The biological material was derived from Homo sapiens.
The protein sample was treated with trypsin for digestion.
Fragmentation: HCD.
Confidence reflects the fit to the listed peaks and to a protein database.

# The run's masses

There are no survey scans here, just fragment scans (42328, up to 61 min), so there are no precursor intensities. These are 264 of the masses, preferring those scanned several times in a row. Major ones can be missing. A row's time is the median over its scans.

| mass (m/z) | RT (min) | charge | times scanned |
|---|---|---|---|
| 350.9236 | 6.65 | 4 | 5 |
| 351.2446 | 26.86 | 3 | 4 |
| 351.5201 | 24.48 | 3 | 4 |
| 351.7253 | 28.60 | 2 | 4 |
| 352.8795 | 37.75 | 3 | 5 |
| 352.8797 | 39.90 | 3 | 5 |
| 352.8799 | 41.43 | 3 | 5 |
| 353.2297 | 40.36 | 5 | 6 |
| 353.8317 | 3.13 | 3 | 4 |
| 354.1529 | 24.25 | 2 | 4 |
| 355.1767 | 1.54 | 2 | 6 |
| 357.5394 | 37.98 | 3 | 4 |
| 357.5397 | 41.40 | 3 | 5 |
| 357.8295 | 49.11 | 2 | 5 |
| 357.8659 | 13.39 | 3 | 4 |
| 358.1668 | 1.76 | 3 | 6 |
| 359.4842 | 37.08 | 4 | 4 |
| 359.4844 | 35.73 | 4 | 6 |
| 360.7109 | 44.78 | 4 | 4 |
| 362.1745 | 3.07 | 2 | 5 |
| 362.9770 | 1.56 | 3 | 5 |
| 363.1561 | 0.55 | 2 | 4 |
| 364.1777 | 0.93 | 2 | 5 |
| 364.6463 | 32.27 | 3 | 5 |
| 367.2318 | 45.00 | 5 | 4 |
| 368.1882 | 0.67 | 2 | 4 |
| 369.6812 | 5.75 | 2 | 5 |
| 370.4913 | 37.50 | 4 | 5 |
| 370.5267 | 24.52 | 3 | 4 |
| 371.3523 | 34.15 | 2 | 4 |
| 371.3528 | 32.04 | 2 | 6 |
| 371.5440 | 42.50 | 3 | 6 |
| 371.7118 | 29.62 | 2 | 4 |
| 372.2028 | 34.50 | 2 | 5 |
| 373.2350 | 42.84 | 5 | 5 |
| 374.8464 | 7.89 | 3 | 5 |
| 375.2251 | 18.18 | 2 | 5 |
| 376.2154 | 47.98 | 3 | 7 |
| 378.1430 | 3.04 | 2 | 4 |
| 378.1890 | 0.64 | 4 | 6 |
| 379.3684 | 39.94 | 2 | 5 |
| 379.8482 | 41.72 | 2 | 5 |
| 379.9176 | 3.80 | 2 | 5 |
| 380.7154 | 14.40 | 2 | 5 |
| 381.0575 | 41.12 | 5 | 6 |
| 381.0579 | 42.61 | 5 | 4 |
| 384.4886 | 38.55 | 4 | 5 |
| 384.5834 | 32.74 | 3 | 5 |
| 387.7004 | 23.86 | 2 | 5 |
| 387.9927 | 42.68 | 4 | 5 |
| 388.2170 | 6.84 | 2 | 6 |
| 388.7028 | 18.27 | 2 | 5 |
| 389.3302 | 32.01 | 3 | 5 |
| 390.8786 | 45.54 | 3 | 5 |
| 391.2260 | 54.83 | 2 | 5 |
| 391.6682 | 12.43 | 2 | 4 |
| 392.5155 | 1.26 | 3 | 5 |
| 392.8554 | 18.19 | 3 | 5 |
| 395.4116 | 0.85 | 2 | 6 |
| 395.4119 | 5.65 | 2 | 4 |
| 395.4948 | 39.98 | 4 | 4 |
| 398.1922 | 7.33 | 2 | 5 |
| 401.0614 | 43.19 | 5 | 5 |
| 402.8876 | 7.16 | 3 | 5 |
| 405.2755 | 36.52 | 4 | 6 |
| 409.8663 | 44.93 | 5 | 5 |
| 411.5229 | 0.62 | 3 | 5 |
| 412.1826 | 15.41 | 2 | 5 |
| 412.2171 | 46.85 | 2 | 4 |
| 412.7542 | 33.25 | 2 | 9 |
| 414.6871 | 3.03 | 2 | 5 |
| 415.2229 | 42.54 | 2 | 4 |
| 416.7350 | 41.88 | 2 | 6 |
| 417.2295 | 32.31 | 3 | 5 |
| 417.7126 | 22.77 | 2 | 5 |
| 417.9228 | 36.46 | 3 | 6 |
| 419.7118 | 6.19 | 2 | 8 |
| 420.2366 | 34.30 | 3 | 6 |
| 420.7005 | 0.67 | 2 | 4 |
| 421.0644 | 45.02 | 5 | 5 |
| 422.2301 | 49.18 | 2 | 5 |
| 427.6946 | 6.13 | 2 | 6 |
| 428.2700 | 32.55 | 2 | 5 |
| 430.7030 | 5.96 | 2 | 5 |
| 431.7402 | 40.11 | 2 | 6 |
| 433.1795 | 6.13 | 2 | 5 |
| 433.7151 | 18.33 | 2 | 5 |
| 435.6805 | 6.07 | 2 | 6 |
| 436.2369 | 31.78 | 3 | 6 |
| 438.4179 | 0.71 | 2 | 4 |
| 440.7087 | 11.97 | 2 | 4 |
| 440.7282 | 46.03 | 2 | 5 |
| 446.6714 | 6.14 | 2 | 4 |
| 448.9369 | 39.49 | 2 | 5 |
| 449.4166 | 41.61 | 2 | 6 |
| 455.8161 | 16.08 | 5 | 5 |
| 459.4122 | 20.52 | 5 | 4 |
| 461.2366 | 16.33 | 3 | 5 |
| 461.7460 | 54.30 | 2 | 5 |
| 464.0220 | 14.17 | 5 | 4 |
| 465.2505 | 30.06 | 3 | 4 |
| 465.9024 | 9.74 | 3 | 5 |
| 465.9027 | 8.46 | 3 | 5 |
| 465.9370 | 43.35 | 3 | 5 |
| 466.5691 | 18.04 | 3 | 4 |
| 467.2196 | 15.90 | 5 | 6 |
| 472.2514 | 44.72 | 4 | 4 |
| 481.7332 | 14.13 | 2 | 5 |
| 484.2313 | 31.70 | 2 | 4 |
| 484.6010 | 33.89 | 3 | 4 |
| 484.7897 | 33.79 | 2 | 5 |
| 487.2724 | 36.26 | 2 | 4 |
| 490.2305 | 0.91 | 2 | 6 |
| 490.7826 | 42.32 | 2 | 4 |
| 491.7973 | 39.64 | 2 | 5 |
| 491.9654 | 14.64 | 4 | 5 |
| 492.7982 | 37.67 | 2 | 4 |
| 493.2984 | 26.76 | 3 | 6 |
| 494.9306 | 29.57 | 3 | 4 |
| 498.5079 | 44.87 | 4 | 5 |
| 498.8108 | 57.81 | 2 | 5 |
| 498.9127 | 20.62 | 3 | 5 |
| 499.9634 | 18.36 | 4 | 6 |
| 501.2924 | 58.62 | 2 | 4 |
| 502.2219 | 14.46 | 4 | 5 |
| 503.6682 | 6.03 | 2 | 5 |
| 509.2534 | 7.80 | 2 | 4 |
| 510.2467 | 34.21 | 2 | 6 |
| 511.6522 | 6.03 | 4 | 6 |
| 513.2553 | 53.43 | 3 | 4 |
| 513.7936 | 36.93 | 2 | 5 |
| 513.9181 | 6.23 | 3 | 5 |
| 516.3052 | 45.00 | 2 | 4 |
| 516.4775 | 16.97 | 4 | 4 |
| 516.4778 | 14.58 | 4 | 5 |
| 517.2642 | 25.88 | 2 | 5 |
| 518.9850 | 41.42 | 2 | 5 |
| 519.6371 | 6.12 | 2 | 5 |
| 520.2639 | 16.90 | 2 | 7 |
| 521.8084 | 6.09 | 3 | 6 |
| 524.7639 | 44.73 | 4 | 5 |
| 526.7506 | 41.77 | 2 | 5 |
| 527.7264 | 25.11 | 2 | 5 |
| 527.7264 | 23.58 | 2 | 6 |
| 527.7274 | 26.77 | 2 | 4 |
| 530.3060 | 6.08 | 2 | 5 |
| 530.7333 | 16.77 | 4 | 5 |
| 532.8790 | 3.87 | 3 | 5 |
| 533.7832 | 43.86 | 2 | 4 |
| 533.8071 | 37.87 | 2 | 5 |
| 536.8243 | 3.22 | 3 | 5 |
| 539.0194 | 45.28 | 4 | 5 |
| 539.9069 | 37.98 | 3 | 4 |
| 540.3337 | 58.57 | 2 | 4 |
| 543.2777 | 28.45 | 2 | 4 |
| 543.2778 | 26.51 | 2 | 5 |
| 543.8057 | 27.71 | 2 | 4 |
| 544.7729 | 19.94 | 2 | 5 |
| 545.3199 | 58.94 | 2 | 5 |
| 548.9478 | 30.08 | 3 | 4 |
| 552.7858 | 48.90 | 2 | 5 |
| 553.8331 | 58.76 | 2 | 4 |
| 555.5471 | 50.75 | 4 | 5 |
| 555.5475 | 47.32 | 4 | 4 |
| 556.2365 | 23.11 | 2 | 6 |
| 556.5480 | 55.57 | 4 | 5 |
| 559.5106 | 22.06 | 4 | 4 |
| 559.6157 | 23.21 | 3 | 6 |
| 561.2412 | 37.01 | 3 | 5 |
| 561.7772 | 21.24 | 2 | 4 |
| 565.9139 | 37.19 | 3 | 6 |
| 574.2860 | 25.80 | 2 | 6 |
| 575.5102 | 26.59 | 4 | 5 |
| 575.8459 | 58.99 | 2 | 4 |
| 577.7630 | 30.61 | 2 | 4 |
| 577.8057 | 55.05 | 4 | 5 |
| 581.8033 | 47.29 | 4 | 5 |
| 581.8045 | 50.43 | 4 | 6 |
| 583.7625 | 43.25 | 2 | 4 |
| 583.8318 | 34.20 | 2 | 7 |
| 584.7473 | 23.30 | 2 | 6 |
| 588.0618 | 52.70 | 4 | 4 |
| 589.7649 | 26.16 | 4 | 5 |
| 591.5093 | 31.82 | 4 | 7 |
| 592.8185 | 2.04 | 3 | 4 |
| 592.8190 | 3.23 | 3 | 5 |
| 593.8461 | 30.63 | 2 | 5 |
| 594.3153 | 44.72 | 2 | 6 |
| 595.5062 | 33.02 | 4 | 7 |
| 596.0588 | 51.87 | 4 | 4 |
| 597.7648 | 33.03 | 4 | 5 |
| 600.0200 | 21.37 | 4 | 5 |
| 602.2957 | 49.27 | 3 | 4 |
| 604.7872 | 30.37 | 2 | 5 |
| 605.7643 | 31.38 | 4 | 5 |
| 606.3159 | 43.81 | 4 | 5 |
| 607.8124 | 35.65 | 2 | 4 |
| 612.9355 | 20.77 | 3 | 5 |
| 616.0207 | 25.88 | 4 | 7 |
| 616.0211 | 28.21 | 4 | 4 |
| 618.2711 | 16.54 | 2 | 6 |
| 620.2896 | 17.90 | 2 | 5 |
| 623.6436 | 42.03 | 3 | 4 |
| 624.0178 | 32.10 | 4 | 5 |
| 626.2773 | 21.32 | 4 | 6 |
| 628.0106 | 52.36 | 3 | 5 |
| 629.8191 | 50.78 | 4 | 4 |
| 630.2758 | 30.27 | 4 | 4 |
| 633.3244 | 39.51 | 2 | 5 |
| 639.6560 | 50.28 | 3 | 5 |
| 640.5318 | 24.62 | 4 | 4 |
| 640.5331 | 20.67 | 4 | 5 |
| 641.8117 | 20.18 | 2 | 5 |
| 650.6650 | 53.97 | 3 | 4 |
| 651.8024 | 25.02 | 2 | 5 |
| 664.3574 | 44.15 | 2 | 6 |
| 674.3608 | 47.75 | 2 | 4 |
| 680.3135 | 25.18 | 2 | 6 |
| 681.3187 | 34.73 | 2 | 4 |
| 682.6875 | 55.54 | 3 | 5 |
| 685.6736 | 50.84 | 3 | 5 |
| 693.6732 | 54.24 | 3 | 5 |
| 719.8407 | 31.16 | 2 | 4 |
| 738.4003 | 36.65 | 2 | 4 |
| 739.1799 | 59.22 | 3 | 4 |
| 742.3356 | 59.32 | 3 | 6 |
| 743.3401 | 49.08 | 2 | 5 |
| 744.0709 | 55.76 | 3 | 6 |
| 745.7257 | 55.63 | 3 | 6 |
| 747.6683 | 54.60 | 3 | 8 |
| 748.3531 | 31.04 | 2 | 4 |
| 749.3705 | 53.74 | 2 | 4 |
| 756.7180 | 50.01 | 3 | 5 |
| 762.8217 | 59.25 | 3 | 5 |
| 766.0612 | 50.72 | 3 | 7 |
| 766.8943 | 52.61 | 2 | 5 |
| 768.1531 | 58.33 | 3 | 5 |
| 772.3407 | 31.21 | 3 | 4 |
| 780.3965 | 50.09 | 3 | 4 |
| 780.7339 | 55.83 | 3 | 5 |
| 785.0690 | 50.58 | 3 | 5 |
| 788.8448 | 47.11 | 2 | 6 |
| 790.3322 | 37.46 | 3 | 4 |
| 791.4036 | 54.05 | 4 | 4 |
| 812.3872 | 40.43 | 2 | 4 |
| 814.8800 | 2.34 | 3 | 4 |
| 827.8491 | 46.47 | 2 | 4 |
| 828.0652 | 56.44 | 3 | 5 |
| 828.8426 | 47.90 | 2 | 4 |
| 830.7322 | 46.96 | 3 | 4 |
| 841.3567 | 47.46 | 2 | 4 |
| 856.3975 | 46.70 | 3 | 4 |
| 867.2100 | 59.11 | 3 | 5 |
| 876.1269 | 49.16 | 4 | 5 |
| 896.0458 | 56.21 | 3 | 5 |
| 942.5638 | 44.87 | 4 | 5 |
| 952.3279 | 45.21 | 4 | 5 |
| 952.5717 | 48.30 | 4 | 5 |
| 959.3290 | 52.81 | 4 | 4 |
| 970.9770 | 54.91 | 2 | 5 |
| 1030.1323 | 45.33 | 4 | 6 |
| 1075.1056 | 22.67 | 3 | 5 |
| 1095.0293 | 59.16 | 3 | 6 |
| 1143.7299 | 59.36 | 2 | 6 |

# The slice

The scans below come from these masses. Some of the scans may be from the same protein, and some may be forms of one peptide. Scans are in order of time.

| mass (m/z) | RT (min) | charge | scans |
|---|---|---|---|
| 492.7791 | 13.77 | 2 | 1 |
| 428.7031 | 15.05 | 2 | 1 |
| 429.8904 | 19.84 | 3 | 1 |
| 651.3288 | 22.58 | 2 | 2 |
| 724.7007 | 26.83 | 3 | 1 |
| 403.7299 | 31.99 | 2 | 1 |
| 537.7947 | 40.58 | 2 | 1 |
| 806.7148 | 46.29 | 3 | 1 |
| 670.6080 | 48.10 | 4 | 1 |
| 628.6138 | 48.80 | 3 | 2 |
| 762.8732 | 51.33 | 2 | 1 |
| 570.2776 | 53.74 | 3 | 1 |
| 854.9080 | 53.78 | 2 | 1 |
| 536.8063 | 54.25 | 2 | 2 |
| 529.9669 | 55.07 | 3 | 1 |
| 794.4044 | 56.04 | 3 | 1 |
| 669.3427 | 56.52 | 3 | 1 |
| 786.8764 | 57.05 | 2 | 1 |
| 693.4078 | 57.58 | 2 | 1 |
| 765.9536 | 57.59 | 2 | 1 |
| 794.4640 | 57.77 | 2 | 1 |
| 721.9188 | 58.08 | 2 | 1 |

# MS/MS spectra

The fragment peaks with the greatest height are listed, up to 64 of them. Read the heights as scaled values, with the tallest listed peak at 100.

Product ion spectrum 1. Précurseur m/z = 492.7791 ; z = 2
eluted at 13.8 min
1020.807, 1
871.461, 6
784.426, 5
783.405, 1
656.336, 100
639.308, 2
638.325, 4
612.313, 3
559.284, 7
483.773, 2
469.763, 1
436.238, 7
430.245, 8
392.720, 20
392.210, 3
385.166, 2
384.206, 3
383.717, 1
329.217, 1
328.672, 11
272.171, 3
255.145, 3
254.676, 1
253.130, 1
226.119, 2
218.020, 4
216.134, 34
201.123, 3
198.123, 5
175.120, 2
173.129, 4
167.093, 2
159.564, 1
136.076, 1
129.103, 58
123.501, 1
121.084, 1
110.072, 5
Putative peptide: ISKPEGTPR 99%
Peaks accounted for: 173.129 = a2+ | 175.120 = y1+ | 198.123 = internal-SK-H2O | 201.123 = b2+ | 216.134 = internal-SK | 255.145 = y2-NH3+ | 272.171 = y2+ | 328.672 = y6++ | 329.217 = b3+ | 383.717 = y7-H2O++ | 384.206 = y7-NH3++ | 392.720 = y7++ | 430.245 = y4+ | 436.238 = y8++ | 483.773 = precursor-H2O++ | 559.284 = y5+ | 638.325 = y6-H2O+ | 639.308 = y6-NH3+ | 656.336 = y6+ | 784.426 = y7+ | 871.461 = y8+

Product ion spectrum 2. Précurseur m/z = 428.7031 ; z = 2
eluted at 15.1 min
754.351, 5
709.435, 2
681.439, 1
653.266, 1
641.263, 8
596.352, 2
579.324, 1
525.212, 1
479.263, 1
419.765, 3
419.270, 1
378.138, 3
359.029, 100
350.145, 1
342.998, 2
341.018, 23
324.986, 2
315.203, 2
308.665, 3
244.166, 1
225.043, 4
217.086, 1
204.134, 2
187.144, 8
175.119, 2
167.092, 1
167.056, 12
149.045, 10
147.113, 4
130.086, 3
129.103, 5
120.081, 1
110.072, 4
Putative peptide: [-17.0265]-QEHFQGK 90%
Peaks accounted for: 110.072 = imm H | 120.081 = imm F | 129.103 = y1-H2O+ | 130.086 = y1-NH3+ | 147.113 = y1+ | 204.134 = y2+ | 308.665 = y5++ | 350.145 = a3+ | 378.138 = b3+ | 479.263 = y4+ | 525.212 = b4+ | 653.266 = b5+

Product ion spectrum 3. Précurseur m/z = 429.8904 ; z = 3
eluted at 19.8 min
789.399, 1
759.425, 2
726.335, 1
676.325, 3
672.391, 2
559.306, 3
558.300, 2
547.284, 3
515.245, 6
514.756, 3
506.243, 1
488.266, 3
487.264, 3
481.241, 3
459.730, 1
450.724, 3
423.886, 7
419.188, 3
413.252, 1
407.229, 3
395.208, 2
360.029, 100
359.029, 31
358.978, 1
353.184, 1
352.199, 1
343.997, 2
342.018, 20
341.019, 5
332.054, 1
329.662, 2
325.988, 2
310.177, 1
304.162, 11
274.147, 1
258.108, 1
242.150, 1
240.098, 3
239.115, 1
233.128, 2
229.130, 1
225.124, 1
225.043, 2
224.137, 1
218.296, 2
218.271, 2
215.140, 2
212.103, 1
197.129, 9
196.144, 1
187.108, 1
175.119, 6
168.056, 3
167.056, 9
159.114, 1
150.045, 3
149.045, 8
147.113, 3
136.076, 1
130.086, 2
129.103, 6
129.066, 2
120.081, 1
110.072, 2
Putative peptide: QLQELEKDER 99%
Peaks accounted for: 175.119 = y1+ | 224.137 = b2-H2O+ | 225.124 = b2-NH3+ | 242.150 = b2+ | 274.147 = y4++ | 304.162 = y2+ | 329.662 = y5-H2O++ | 352.199 = b3-H2O+ | 353.184 = b3-NH3+ | 395.208 = y6++ | 419.188 = y3+ | 423.886 = precursor-H2O+++ | 450.724 = y7-H2O++ | 459.730 = y7++ | 481.241 = b4-H2O+ | 514.756 = y8-H2O++ | 515.245 = y8-NH3++ | 547.284 = y4+ | 676.325 = y5+

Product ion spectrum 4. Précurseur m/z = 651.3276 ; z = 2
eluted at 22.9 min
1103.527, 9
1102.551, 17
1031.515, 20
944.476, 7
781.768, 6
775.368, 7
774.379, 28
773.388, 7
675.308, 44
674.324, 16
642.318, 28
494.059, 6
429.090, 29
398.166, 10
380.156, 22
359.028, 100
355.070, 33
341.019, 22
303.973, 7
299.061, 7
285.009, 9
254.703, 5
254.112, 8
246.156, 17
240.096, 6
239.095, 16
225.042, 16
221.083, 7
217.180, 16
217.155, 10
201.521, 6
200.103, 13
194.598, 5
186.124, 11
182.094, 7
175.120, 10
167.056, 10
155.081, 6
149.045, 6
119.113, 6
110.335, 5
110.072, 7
Putative peptide: QAASGLVGQEN[+0.9840]AR 80% / QAASGLVGQ[+0.9840]ENAR 15%
Peaks accounted for (first sequence): 175.120 = y1+ | 182.094 = b2-H2O+ | 200.103 = b2+ | 246.156 = y2+ | 254.112 = b3-NH3+ | 398.166 = b5-NH3+ | 642.318 = precursor-H2O++ | 675.308 = y6+ | 774.379 = y7+ | 944.476 = y9+ | 1031.515 = y10+ | 1102.551 = y11+

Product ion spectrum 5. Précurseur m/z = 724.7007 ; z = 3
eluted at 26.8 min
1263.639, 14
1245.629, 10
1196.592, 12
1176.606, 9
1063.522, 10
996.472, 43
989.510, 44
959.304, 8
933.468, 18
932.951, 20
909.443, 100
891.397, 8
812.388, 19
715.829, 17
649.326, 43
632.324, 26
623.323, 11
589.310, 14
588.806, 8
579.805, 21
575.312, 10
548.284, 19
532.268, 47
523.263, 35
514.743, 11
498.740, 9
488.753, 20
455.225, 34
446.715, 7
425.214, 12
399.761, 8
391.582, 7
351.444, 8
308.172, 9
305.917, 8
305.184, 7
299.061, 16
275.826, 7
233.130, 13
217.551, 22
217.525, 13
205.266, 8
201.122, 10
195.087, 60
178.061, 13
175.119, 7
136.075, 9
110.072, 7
Putative peptide: GHLSRPEAQSLSPYTTSANR 99%
Peaks accounted for: 110.072 = imm H | 136.075 = imm Y | 175.119 = y1+ | 195.087 = b2+ | 201.122 = internal-LS | 308.172 = b3+ | 446.715 = y8-NH3++ | 455.225 = y8++ | 488.753 = b9++ | 498.740 = y9++ | 523.263 = b10-H2O++ | 532.268 = b10++ | 548.284 = y5+ | 579.805 = b11-H2O++ | 588.806 = b11++ | 623.323 = b12-H2O++ | 632.324 = b12++ | 649.326 = y6+ | 812.388 = y7+ | 909.443 = y8+ | 932.951 = y17++ | 933.468 = b18-H2O++ | 989.510 = y18++ | 996.472 = y9+ | 1063.522 = b10+ | 1176.606 = b11+ | 1196.592 = y11+ | 1245.629 = b12-H2O+ | 1263.639 = b12+

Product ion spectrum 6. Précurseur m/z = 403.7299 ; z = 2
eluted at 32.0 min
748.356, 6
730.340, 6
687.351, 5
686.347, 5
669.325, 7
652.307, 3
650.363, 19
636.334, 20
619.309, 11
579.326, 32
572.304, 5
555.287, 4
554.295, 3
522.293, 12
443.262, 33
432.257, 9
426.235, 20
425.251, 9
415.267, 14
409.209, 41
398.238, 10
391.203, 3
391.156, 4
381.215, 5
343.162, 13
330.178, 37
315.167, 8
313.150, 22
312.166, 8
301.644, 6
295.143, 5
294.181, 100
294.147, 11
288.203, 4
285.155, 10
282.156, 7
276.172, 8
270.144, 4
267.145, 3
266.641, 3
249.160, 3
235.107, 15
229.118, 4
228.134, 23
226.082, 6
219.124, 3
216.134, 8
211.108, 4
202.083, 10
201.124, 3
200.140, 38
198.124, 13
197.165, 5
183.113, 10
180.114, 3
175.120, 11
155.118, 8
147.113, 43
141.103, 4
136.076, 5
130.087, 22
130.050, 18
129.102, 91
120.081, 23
Putative peptide: GLGGIM[+31.9898]VK 85%
Peaks accounted for: 129.102 = y1-H2O+ | 130.087 = y1-NH3+ | 147.113 = y1+ | 200.140 = a3+ | 228.134 = b3+ | 267.145 = b4-H2O+ | 285.155 = b4+ | 391.203 = y3-H2O+ | 398.238 = b5+ | 409.209 = y3+ | 522.293 = y4+ | 579.326 = y5+ | 619.309 = y6-NH3+ | 636.334 = y6+

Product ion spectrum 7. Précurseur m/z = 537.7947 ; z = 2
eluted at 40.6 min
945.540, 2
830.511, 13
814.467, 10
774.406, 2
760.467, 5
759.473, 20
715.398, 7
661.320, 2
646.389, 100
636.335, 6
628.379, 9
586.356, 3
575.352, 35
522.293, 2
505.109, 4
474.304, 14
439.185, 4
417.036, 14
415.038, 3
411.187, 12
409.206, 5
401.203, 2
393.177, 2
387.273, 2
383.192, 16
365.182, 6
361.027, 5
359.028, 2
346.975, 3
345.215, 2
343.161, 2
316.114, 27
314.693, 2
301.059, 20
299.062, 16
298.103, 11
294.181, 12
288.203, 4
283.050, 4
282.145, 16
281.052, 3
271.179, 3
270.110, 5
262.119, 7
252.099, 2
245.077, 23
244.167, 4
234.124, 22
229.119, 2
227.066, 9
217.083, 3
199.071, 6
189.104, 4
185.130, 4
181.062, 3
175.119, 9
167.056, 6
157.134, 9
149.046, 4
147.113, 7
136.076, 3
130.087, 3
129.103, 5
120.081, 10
Putative peptide: EE[+57.0215]LARMLR 65% / [+57.0215]-EELARMLR 5%
Peaks accounted for (first sequence): 175.119 = y1+ | 271.179 = y2-NH3+ | 288.203 = y2+ | 298.103 = b2-H2O+ | 316.114 = b2+ | 401.203 = a3+ | 411.187 = b3-H2O+ | 575.352 = y4+ | 646.389 = y5+ | 759.473 = y6+ | 945.540 = y7+

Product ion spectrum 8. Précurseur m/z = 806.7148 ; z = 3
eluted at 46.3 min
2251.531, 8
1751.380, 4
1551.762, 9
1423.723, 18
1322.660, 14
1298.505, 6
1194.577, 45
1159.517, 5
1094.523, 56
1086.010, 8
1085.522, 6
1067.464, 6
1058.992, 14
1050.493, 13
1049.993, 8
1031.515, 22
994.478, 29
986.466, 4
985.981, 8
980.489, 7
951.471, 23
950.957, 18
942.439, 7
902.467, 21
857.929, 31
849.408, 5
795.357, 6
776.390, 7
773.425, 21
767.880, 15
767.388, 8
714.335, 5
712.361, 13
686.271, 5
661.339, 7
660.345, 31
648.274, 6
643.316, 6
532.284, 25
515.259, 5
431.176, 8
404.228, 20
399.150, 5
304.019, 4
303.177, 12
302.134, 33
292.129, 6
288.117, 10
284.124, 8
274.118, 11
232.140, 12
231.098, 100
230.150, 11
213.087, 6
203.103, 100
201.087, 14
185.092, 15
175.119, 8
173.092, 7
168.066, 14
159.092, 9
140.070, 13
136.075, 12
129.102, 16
Putative peptide: TEAESWYQTKYEELQQTAGR 99%
Peaks accounted for: 136.075 = imm Y | 159.092 = imm W | 173.092 = internal-TA | 175.119 = y1+ | 201.087 = internal-EA | 203.103 = a2+ | 213.087 = b2-H2O+ | 230.150 = internal-TK | 231.098 = b2+ | 232.140 = y2+ | 274.118 = internal-SW | 284.124 = b3-H2O+ | 288.117 = internal-AES | 292.129 = internal-YQ | 302.134 = b3+ | 303.177 = y3+ | 404.228 = y4+ | 431.176 = b4+ | 515.259 = y5-NH3+ | 532.284 = y5+ | 643.316 = y6-NH3+ | 660.345 = y6+ | 686.271 = b6-H2O+ | 712.361 = y12++ | 767.388 = y13-H2O++ | 767.880 = y13-NH3++ | 773.425 = y7+ | 776.390 = y13++ | 849.408 = y14-NH3++ | 857.929 = y14++ | 902.467 = y8+ | 942.439 = y15-NH3++ | 950.957 = y15++ | 985.981 = y16-NH3++ | 994.478 = y16++ | 1031.515 = y9+ | 1049.993 = y17-H2O++ | 1050.493 = y17-NH3++ | 1058.992 = y17++ | 1085.522 = y18-H2O++ | 1086.010 = y18-NH3++ | 1094.523 = y18++ | 1194.577 = y10+ | 1322.660 = y11+ | 1423.723 = y12+ | 1551.762 = y13+

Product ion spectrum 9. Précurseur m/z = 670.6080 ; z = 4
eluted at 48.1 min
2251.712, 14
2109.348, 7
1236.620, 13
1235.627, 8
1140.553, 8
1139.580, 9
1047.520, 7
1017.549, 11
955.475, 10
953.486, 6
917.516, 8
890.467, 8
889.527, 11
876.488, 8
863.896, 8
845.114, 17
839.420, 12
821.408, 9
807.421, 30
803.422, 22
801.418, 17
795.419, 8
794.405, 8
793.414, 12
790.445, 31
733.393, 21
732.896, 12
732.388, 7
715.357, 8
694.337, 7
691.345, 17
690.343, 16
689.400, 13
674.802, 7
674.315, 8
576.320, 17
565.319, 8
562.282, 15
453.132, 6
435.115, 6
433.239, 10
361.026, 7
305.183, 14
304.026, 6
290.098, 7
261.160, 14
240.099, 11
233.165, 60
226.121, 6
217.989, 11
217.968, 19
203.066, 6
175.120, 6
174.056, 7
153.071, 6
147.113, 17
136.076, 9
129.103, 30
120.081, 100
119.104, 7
Putative peptide: FLEQQNKVLDTKW[+31.9898]TLLQEQGTK 40%
Peaks accounted for: 120.081 = imm F | 129.103 = y1-H2O+ | 147.113 = y1+ | 233.165 = a2+ | 261.160 = b2+ | 305.183 = y3+ | 433.239 = y4+ | 562.282 = y5+ | 690.343 = y6+ | 732.896 = y12++ | 733.393 = y12++ isotope | 803.422 = y7+ | 845.114 = b21+++ | 1017.549 = y9+ | 1235.627 = y10+

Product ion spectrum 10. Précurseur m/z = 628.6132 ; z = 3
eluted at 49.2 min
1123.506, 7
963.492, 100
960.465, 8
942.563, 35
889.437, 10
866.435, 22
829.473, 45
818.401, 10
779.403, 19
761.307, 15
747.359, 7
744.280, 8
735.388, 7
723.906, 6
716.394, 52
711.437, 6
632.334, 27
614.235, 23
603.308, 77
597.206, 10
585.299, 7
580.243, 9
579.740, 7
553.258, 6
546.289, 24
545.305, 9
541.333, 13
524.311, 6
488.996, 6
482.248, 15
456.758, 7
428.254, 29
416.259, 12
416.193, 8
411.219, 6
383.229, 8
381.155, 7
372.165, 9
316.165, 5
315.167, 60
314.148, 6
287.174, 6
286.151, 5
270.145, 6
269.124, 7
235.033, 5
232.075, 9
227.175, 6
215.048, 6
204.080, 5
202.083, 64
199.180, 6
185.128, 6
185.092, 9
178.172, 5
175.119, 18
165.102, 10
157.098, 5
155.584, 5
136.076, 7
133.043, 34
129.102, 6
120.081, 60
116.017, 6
Putative peptide: AC[+57.0215]GGPGNFC[+57.0215]PSFSELQR 99%
Peaks accounted for: 120.081 = imm F | 133.043 = imm C(cam) | 175.119 = y1+ | 204.080 = a2+ | 232.075 = b2+ | 269.124 = internal-PGN | 286.151 = y2-NH3+ | 416.193 = internal-PGNF | 416.259 = y3+ | 482.248 = y8++ | 545.305 = y4+ | 553.258 = y9-H2O++ | 597.206 = b7-NH3+ | 614.235 = b7+ | 632.334 = y5+ | 744.280 = b8-NH3+ | 761.307 = b8+ | 779.403 = y6+ | 866.435 = y7+ | 963.492 = y8+ | 1123.506 = y9+
Further peaks fit a co-eluting peptide: SNILLLGPTGSGK/2 at m/z 628.87, with 202.083 = b2+ | 315.167 = b3+ | 428.254 = b4+ | 541.333 = b5+ | 546.289 = y6+ | 603.308 = y7+ | 711.437 = b7+ | 716.394 = y8+ | 829.473 = y9+ | 942.563 = y10+

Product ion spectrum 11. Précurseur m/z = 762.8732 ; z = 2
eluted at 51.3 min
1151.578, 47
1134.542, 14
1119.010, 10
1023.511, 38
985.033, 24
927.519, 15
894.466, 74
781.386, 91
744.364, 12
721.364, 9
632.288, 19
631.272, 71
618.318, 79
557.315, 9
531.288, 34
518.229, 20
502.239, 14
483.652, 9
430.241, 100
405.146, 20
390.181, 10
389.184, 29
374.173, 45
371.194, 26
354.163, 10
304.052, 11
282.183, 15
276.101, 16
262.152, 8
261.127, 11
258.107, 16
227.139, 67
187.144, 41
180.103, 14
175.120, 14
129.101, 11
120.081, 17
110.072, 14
Putative peptide: [+42.0106]-ALM[+15.9949]QELYSTPASR 99%
Peaks accounted for: 175.120 = y1+ | 227.139 = b2+ | 258.107 = internal-QE | 261.127 = internal-LM[+15.9949] | 262.152 = y2+ | 276.101 = internal-M[+15.9949]Q | 371.194 = internal-QEL | 374.173 = b3+ | 389.184 = internal-LM[+15.9949]Q | 405.146 = internal-M[+15.9949]QE | 430.241 = y4+ | 502.239 = b4+ | 518.229 = internal-LM[+15.9949]QE | 531.288 = y5+ | 618.318 = y6+ | 631.272 = b5+ | 744.364 = b6+ | 781.386 = y7+ | 894.466 = y8+ | 1023.511 = y9+ | 1134.542 = y10-NH3+ | 1151.578 = y10+

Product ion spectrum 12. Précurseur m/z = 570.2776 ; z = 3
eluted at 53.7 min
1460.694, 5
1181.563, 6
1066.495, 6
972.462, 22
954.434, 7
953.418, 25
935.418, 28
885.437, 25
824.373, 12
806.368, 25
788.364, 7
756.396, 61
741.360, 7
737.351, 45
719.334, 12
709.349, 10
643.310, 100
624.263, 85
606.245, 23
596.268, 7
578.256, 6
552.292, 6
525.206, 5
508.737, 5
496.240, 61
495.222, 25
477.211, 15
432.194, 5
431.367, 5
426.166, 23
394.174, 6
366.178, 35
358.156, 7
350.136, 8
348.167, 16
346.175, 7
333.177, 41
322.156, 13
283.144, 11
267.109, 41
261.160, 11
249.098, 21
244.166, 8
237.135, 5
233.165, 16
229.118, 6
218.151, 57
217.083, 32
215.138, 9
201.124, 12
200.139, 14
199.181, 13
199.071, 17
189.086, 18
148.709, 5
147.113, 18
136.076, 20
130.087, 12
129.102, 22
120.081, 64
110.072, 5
Putative peptide: EHVEEISELFYDAK 99%
Peaks accounted for: 110.072 = imm H | 120.081 = imm F | 129.102 = y1-H2O+ | 130.087 = y1-NH3+ | 136.076 = imm Y | 147.113 = y1+ | 189.086 = internal-SE-CO | 199.071 = internal-SE-H2O | 200.139 = y2-H2O+ | 201.124 = y2-NH3+ | 217.083 = internal-SE | 218.151 = y2+ | 229.118 = internal-VE | 233.165 = internal-LF-CO | 237.135 = internal-HV | 249.098 = b2-H2O+ | 261.160 = internal-LF | 267.109 = b2+ | 322.156 = y5++ | 333.177 = y3+ | 348.167 = b3-H2O+ | 350.136 = internal-YDA | 366.178 = b3+ | 426.166 = internal-FYD | 477.211 = b8++ | 495.222 = b4+ | 496.240 = y4+ | 596.268 = a5+ | 606.245 = b5-H2O+ | 624.263 = b5+ | 643.310 = y5+ | 709.349 = a6+ | 719.334 = b6-H2O+ | 737.351 = b6+ | 756.396 = y6+ | 806.368 = b7-H2O+ | 824.373 = b7+ | 885.437 = y7+ | 935.418 = b8-H2O+ | 953.418 = b8+ | 972.462 = y8+ | 1066.495 = b9+

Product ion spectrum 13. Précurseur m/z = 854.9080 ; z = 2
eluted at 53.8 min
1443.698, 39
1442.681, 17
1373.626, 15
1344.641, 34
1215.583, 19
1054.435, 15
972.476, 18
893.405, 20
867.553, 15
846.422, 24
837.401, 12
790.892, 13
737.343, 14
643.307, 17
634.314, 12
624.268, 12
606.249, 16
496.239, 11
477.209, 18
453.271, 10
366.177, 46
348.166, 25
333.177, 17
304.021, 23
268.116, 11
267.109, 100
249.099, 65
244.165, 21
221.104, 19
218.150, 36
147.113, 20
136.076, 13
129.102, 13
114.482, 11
The same neutral mass as scan 12, in a different charge state and at about the same time. Shared peaks include scan 12's b6+, b8++, y1+, y2+, y3+, y4+, y5+ and y8+.
Putative peptide: EHVEEISELFYDAK 99%
Peaks accounted for: 129.102 = y1-H2O+ | 136.076 = imm Y | 147.113 = y1+ | 218.150 = y2+ | 249.099 = b2-H2O+ | 267.109 = b2+ | 333.177 = y3+ | 348.166 = b3-H2O+ | 366.177 = b3+ | 477.209 = b8++ | 496.239 = y4+ | 606.249 = b5-H2O+ | 624.268 = b5+ | 643.307 = y5+ | 737.343 = b6+ | 972.476 = y8+ | 1442.681 = y12+

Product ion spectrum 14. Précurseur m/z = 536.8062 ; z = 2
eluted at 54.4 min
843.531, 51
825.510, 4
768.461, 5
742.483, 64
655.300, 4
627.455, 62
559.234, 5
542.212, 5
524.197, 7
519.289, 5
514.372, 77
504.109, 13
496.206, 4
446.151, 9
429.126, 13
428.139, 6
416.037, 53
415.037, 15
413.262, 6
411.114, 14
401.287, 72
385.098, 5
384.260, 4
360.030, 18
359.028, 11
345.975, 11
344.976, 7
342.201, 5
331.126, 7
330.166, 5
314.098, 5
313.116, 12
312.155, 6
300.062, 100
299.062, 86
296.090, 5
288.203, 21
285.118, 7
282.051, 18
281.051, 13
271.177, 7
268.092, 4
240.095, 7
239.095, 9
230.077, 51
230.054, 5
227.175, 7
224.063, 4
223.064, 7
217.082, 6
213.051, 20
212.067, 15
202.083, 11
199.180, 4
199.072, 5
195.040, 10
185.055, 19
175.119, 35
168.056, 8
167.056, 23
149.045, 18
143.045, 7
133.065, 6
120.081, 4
Putative peptide: ESNDLLLIR 99%
Peaks accounted for: 175.119 = y1+ | 199.072 = b2-H2O+ | 217.082 = b2+ | 271.177 = y2-NH3+ | 288.203 = y2+ | 313.116 = b3-H2O+ | 314.098 = b3-NH3+ | 331.126 = b3+ | 342.201 = internal-DLL | 384.260 = y3-NH3+ | 401.287 = y3+ | 428.139 = b4-H2O+ | 429.126 = b4-NH3+ | 446.151 = b4+ | 514.372 = y4+ | 542.212 = b5-NH3+ | 559.234 = b5+ | 627.455 = y5+ | 655.300 = b6-NH3+ | 742.483 = y6+

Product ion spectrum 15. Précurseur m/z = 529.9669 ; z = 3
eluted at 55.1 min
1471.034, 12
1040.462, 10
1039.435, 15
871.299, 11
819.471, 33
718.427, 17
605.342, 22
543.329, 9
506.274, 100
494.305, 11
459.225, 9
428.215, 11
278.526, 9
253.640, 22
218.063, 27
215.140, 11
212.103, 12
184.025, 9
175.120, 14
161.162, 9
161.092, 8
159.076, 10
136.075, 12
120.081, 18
Putative peptide: GTAEPITVTIVPAYR 90%
Peaks accounted for: 136.075 = imm Y | 159.076 = b2+ | 175.120 = y1+ | 212.103 = b3-H2O+ | 215.140 = internal-IT | 253.640 = y4++ | 506.274 = y4+ | 605.342 = y5+ | 718.427 = y6+ | 819.471 = y7+

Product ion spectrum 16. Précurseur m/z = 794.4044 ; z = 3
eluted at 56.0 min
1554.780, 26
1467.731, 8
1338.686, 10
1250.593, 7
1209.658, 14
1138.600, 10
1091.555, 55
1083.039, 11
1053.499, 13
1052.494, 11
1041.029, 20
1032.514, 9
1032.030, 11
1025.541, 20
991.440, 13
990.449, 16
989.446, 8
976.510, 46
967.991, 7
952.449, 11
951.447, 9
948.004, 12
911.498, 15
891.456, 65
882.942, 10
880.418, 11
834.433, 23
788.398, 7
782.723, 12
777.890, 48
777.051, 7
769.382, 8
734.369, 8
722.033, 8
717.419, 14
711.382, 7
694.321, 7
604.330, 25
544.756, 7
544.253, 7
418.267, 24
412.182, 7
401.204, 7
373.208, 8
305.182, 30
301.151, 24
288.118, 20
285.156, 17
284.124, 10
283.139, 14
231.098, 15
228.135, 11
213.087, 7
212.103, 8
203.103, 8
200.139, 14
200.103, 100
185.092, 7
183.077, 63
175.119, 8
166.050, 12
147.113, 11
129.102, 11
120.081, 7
Putative peptide: AQTEGINISEEALNH[+57.0215]LGEIGTK 90%
Peaks accounted for: 129.102 = y1-H2O+ | 147.113 = y1+ | 183.077 = b2-NH3+ | 200.103 = b2+ | 200.139 = internal-IN-CO | 203.103 = internal-TE-CO | 213.087 = internal-TE-H2O | 228.135 = internal-IN | 231.098 = internal-TE | 283.139 = b3-H2O+ | 284.124 = b3-NH3+ | 285.156 = internal-GIN | 288.118 = internal-TEG | 301.151 = b3+ | 305.182 = y3+ | 401.204 = internal-TEGI | 412.182 = b4-H2O+ | 418.267 = y4+ | 604.330 = y6+ | 717.419 = y7+ | 734.369 = y13++ | 769.382 = y14-NH3++ | 777.890 = y14++ | 788.398 = precursor-H2O+++ | 834.433 = y15++ | 882.942 = y16-NH3++ | 891.456 = y16++ | 911.498 = y8+ | 948.004 = y17++ | 967.991 = y18-NH3++ | 976.510 = y18++ | 1025.541 = y9+ | 1032.030 = y19-H2O++ | 1032.514 = y19-NH3++ | 1041.029 = y19++ | 1083.039 = y20-NH3++ | 1091.555 = y20++ | 1209.658 = y11+ | 1338.686 = y12+ | 1467.731 = y13+ | 1554.780 = y14+

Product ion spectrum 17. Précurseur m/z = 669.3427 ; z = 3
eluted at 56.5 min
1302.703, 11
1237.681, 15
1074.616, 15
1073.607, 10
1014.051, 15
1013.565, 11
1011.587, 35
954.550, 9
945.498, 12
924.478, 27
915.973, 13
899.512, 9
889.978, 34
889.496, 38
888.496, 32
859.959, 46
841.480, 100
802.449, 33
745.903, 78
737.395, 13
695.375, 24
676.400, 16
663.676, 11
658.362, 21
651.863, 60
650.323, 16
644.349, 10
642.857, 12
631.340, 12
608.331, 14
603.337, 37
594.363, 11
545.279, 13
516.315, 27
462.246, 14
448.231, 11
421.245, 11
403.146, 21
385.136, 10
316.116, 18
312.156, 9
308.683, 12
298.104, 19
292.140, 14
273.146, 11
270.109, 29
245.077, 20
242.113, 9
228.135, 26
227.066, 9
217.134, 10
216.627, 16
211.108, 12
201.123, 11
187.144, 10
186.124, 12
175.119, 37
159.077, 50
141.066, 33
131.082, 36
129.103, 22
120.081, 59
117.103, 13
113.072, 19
Putative peptide: GTEDITSPH[+57.0215]GIPLDLLDR 40%
Peaks accounted for: 131.082 = a2+ | 141.066 = b2-H2O+ | 159.077 = b2+ | 175.119 = y1+ | 227.066 = internal-ED-H2O | 245.077 = internal-ED | 270.109 = b3-H2O+ | 292.140 = internal-PH[+57.0215] | 385.136 = b4-H2O+ | 403.146 = b4+ | 421.245 = y7++ | 462.246 = internal-PH[+57.0215]GI | 516.315 = y4+ | 603.337 = y10++ | 631.340 = y5+ | 642.857 = y11-H2O++ | 651.863 = y11++ | 663.676 = precursor-NH3+++ | 695.375 = y12++ | 737.395 = y13-NH3++ | 745.903 = y13++ | 802.449 = y14++ | 841.480 = y7+ | 859.959 = y15++ | 915.973 = y16-NH3++ | 924.478 = y16++ | 1011.587 = y9+

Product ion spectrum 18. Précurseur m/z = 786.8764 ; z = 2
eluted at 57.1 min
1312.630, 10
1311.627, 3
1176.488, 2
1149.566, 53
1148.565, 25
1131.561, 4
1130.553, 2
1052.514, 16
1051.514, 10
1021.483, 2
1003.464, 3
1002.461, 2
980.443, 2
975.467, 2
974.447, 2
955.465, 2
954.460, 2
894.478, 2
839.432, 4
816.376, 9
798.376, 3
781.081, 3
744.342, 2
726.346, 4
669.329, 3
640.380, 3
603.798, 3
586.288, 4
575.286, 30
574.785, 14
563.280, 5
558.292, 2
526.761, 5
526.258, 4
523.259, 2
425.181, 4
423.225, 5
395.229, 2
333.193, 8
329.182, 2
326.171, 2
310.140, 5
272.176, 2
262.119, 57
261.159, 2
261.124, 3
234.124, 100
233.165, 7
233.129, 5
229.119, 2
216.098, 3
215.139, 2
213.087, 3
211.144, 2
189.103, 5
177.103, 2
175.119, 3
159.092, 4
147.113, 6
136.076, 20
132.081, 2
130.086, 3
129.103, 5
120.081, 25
Putative peptide: [+57.0215]-GFYPPDIYTEWK 70%
Peaks accounted for: 120.081 = imm F | 129.103 = y1-H2O+ | 130.086 = y1-NH3+ | 136.076 = imm Y | 147.113 = y1+ | 159.092 = imm W | 213.087 = internal-PD | 229.119 = internal-DI | 233.129 = internal-YP-CO | 234.124 = a2+ | 261.124 = internal-YP | 262.119 = b2+ | 310.140 = internal-PPD | 326.171 = internal-PDI | 333.193 = y2+ | 423.225 = internal-PPDI | 425.181 = b3+ | 526.258 = y8++ | 526.761 = y8++ isotope | 563.280 = y4+ | 574.785 = y9++ | 586.288 = internal-PPDIY | 726.346 = y5+ | 839.432 = y6+ | 954.460 = y7+ | 955.465 = y7+ isotope | 1051.514 = y8+ | 1130.553 = y9-H2O+ | 1148.565 = y9+ | 1311.627 = y10+

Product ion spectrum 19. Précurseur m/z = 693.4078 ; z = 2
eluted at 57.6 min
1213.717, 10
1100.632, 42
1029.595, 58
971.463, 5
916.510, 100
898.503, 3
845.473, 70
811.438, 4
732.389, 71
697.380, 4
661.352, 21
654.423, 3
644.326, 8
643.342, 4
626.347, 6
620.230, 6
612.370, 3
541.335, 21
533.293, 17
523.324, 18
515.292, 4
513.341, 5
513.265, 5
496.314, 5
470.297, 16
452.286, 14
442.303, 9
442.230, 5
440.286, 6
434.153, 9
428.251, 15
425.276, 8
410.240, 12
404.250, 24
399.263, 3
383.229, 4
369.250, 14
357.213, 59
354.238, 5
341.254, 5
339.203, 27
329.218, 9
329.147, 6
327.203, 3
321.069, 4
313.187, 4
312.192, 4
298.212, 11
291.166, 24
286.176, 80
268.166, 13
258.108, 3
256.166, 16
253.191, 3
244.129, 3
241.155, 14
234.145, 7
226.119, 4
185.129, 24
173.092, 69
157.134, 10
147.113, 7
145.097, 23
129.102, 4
Putative peptide: TALALAIAQELGSK 99%
Peaks accounted for: 129.102 = y1-H2O+ | 145.097 = a2+ | 147.113 = y1+ | 157.134 = internal-AL-CO | 173.092 = b2+ | 185.129 = internal-AL | 234.145 = y2+ | 256.166 = internal-ALA | 258.108 = internal-QE | 268.166 = b3-H2O+ | 286.176 = b3+ | 291.166 = y3+ | 298.212 = internal-LAL | 313.187 = internal-IAQ | 329.147 = internal-AQE | 329.218 = a4+ | 339.203 = b4-H2O+ | 357.213 = b4+ | 369.250 = internal-ALAL | 404.250 = y4+ | 442.230 = internal-IAQE | 442.303 = a5+ | 452.286 = b5-H2O+ | 470.297 = b5+ | 513.341 = a6+ | 523.324 = b6-H2O+ | 533.293 = y5+ | 541.335 = b6+ | 643.342 = y6-H2O+ | 644.326 = y6-NH3+ | 654.423 = b7+ | 661.352 = y6+ | 732.389 = y7+ | 845.473 = y8+ | 898.503 = y9-H2O+ | 916.510 = y9+ | 1029.595 = y10+ | 1100.632 = y11+ | 1213.717 = y12+

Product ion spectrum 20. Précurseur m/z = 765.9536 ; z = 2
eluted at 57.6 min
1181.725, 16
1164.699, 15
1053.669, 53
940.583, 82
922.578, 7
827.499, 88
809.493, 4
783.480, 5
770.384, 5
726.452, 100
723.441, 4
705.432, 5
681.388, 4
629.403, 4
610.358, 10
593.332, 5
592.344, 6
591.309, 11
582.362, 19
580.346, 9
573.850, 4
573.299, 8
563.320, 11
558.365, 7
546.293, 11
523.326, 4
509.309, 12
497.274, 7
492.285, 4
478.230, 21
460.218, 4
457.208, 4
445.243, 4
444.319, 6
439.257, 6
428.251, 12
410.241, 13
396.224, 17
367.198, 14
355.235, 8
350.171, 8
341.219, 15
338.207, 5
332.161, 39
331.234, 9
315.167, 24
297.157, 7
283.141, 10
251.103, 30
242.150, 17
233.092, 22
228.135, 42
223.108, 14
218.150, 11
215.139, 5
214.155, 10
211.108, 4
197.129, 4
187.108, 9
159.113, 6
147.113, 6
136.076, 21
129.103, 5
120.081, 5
Putative peptide: YSVQLLTPANLLAK 99%
Peaks accounted for: 129.103 = y1-H2O+ | 136.076 = imm Y | 147.113 = y1+ | 159.113 = internal-SV-CO | 187.108 = internal-SV | 197.129 = internal-LT-H2O | 214.155 = internal-QL-CO | 215.139 = internal-LT | 218.150 = y2+ | 223.108 = a2+ | 228.135 = internal-VQ | 233.092 = b2-H2O+ | 242.150 = internal-QL | 251.103 = b2+ | 283.141 = internal-PAN | 297.157 = internal-SVQ-H2O | 315.167 = internal-SVQ | 331.234 = y3+ | 332.161 = b3-H2O+ | 341.219 = internal-VQL | 350.171 = b3+ | 355.235 = internal-QLL | 396.224 = internal-PANL | 428.251 = internal-SVQL | 444.319 = y4+ | 460.218 = b4-H2O+ | 478.230 = b4+ | 509.309 = internal-PANLL | 558.365 = y5+ | 563.320 = a5+ | 573.299 = b5-H2O+ | 580.346 = internal-PANLLA | 582.362 = y11-H2O++ | 591.309 = b5+ | 629.403 = y6+ | 726.452 = y7+ | 809.493 = y8-H2O+ | 827.499 = y8+ | 922.578 = y9-H2O+ | 940.583 = y9+ | 1053.669 = y10+ | 1164.699 = y11-NH3+ | 1181.725 = y11+

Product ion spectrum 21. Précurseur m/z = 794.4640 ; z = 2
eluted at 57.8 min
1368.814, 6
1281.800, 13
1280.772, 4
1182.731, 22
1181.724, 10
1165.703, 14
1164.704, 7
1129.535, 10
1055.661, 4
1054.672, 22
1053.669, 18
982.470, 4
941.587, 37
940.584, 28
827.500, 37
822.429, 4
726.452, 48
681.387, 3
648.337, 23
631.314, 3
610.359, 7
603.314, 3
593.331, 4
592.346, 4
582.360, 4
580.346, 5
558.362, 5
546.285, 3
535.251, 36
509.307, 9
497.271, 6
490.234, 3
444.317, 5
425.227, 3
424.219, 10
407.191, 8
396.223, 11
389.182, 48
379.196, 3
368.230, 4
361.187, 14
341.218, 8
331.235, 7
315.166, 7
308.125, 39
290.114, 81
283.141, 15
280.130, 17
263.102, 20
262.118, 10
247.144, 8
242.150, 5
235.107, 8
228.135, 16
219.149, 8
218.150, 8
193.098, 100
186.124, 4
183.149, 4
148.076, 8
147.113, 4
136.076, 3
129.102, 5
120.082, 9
Against scan 20, this peptide measures about 57.02 Da heavier. The peaks in common include that scan's y3+, y4+, y5+, y7+, y8+, y9+, y10+ and y11+. Moved by the same mass: scan 20's b2+ to 308.125, b3+ to 407.191, b4+ to 535.251, b5+ to 648.337.
Putative peptide: [+57.0215]-YSVQLLTPANLLAK 75%
Peaks accounted for: 129.102 = y1-H2O+ | 136.076 = imm Y | 147.113 = y1+ | 193.098 = a1+ | 218.150 = y2+ | 228.135 = internal-VQ | 242.150 = internal-QL | 280.130 = a2+ | 283.141 = internal-PAN | 290.114 = b2-H2O+ | 308.125 = b2+ | 315.166 = internal-SVQ | 331.235 = y3+ | 341.218 = internal-VQL | 379.196 = a3+ | 389.182 = b3-H2O+ | 396.223 = internal-PANL | 407.191 = b3+ | 444.317 = y4+ | 509.307 = internal-PANLL | 535.251 = b4+ | 558.362 = y5+ | 580.346 = internal-PANLLA | 582.360 = y11-H2O++ | 631.314 = b5-NH3+ | 648.337 = b5+ | 726.452 = y7+ | 827.500 = y8+ | 940.584 = y9+ | 1053.669 = y10+ | 1054.672 = y10+ isotope | 1164.704 = y11-NH3+ | 1181.724 = y11+

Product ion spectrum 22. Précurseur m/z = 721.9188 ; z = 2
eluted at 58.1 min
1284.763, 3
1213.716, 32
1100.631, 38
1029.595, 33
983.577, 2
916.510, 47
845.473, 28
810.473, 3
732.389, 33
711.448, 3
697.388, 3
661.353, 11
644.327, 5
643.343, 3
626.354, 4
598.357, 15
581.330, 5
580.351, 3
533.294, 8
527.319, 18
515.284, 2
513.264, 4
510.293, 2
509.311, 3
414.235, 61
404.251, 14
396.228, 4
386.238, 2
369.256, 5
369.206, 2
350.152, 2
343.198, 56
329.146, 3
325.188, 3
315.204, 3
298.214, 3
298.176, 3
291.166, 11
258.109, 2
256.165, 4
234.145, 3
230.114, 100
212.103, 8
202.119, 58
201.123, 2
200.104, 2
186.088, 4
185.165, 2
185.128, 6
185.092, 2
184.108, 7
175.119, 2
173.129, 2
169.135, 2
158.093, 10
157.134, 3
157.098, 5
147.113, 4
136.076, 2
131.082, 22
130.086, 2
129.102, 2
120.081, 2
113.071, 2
Against scan 19, the neutral mass is about 57.02 Da heavier. Shared peaks include scan 19's y5+, y6+, y7+, y8+, y9+, y10+, y11+ and y12+. Moved by the same mass: scan 19's b2+ to 230.114, b3+ to 343.198, b4+ to 414.235, b5+ to 527.319, b6+ to 598.357.
Putative peptide: [+57.0215]-TALALAIAQELGSK 75%
Peaks accounted for: 129.102 = y1-H2O+ | 130.086 = y1-NH3+ | 131.082 = a1+ | 147.113 = y1+ | 157.134 = internal-AL-CO | 185.128 = internal-AL | 200.104 = internal-AQ | 202.119 = a2+ | 212.103 = b2-H2O+ | 230.114 = b2+ | 234.145 = y2+ | 256.165 = internal-ALA | 258.109 = internal-QE | 291.166 = y3+ | 298.214 = internal-LAL | 315.204 = a3+ | 325.188 = b3-H2O+ | 329.146 = internal-AQE | 343.198 = b3+ | 386.238 = y4-H2O+ | 396.228 = b4-H2O+ | 404.251 = y4+ | 414.235 = b4+ | 509.311 = b5-H2O+ | 515.284 = y5-H2O+ | 527.319 = b5+ | 533.294 = y5+ | 580.351 = b6-H2O+ | 598.357 = b6+ | 643.343 = y6-H2O+ | 644.327 = y6-NH3+ | 661.353 = y6+ | 732.389 = y7+ | 845.473 = y8+ | 916.510 = y9+ | 1029.595 = y10+ | 1100.631 = y11+ | 1213.716 = y12+ | 1284.763 = y13+

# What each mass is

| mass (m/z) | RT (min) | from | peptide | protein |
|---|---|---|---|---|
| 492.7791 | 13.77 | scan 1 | ISKPEGTPR | - |
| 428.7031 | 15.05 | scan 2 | [-17.0265]-QEHFQGK | OASL |
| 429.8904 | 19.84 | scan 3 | QLQELEKDER | TRIM21 |
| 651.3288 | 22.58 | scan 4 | QAASGLVGQEN[+0.9840]AR (site uncertain) | RUVBL1 |
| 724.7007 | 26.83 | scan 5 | GHLSRPEAQSLSPYTTSANR | MTA2 |
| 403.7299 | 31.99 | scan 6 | GLGGIM[+31.9898]VK | MTA2 |
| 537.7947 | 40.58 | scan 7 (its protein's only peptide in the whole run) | EE[+57.0215]LARMLR (uncertain) | KRT4 (or a close relative), a contaminant, if the peptide is right (rests on one peptide) |
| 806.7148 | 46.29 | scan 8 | TEAESWYQTKYEELQQTAGR | KRT5 (or a close relative), a contaminant |
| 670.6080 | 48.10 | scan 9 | FLEQQNKVLDTKW[+31.9898]TLLQEQGTK (only a guess) | KRT5 (or a close relative), a contaminant, if the peptide is right |
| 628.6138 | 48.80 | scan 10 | AC[+57.0215]GGPGNFC[+57.0215]PSFSELQR | OASL |
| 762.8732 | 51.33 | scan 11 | [+42.0106]-ALM[+15.9949]QELYSTPASR | OASL |
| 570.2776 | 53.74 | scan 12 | EHVEEISELFYDAK | RUVBL1 |
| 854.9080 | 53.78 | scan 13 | EHVEEISELFYDAK | RUVBL1 |
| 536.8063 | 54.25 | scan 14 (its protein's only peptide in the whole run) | ESNDLLLIR | BIRC3 (rests on one peptide) |
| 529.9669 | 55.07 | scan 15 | GTAEPITVTIVPAYR | OASL |
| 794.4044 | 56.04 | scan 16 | AQTEGINISEEALNH[+57.0215]LGEIGTK | RUVBL1 |
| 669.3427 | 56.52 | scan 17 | GTEDITSPH[+57.0215]GIPLDLLDR (only a guess) | RUVBL1, if the peptide is right |
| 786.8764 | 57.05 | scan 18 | [+57.0215]-GFYPPDIYTEWK (uncertain) | - |
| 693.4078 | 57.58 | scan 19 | TALALAIAQELGSK | RUVBL1 |
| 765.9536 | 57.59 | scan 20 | YSVQLLTPANLLAK | RUVBL1 |
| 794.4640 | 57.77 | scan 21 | [+57.0215]-YSVQLLTPANLLAK (uncertain) | RUVBL1, if the peptide is right |
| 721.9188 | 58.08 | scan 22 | [+57.0215]-TALALAIAQELGSK (uncertain) | RUVBL1, if the peptide is right |

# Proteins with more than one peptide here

- Scans 2, 10, 11 and 15: 4 peptides of 2'-5'-oligoadenylate synthase-like protein (OASL, Q15646). These scans cover residues 2-14, 46-52, 144-158 and 180-196 of its 514 residues.
- Scans 4, 12, 13, 16, 19 and 20: 5 peptides of RuvB-like 1 (RUVBL1, Q9Y265). These scans cover residues 34-46, 77-90, 379-400, 405-418 and 428-441 of its 456 residues. Scans 17, 21 and 22 may belong here too.
- Scans 5 and 6: 2 peptides of Metastasis-associated protein MTA2 (MTA2, O94776). These scans cover residues 424-443 and 552-559 of its 668 residues.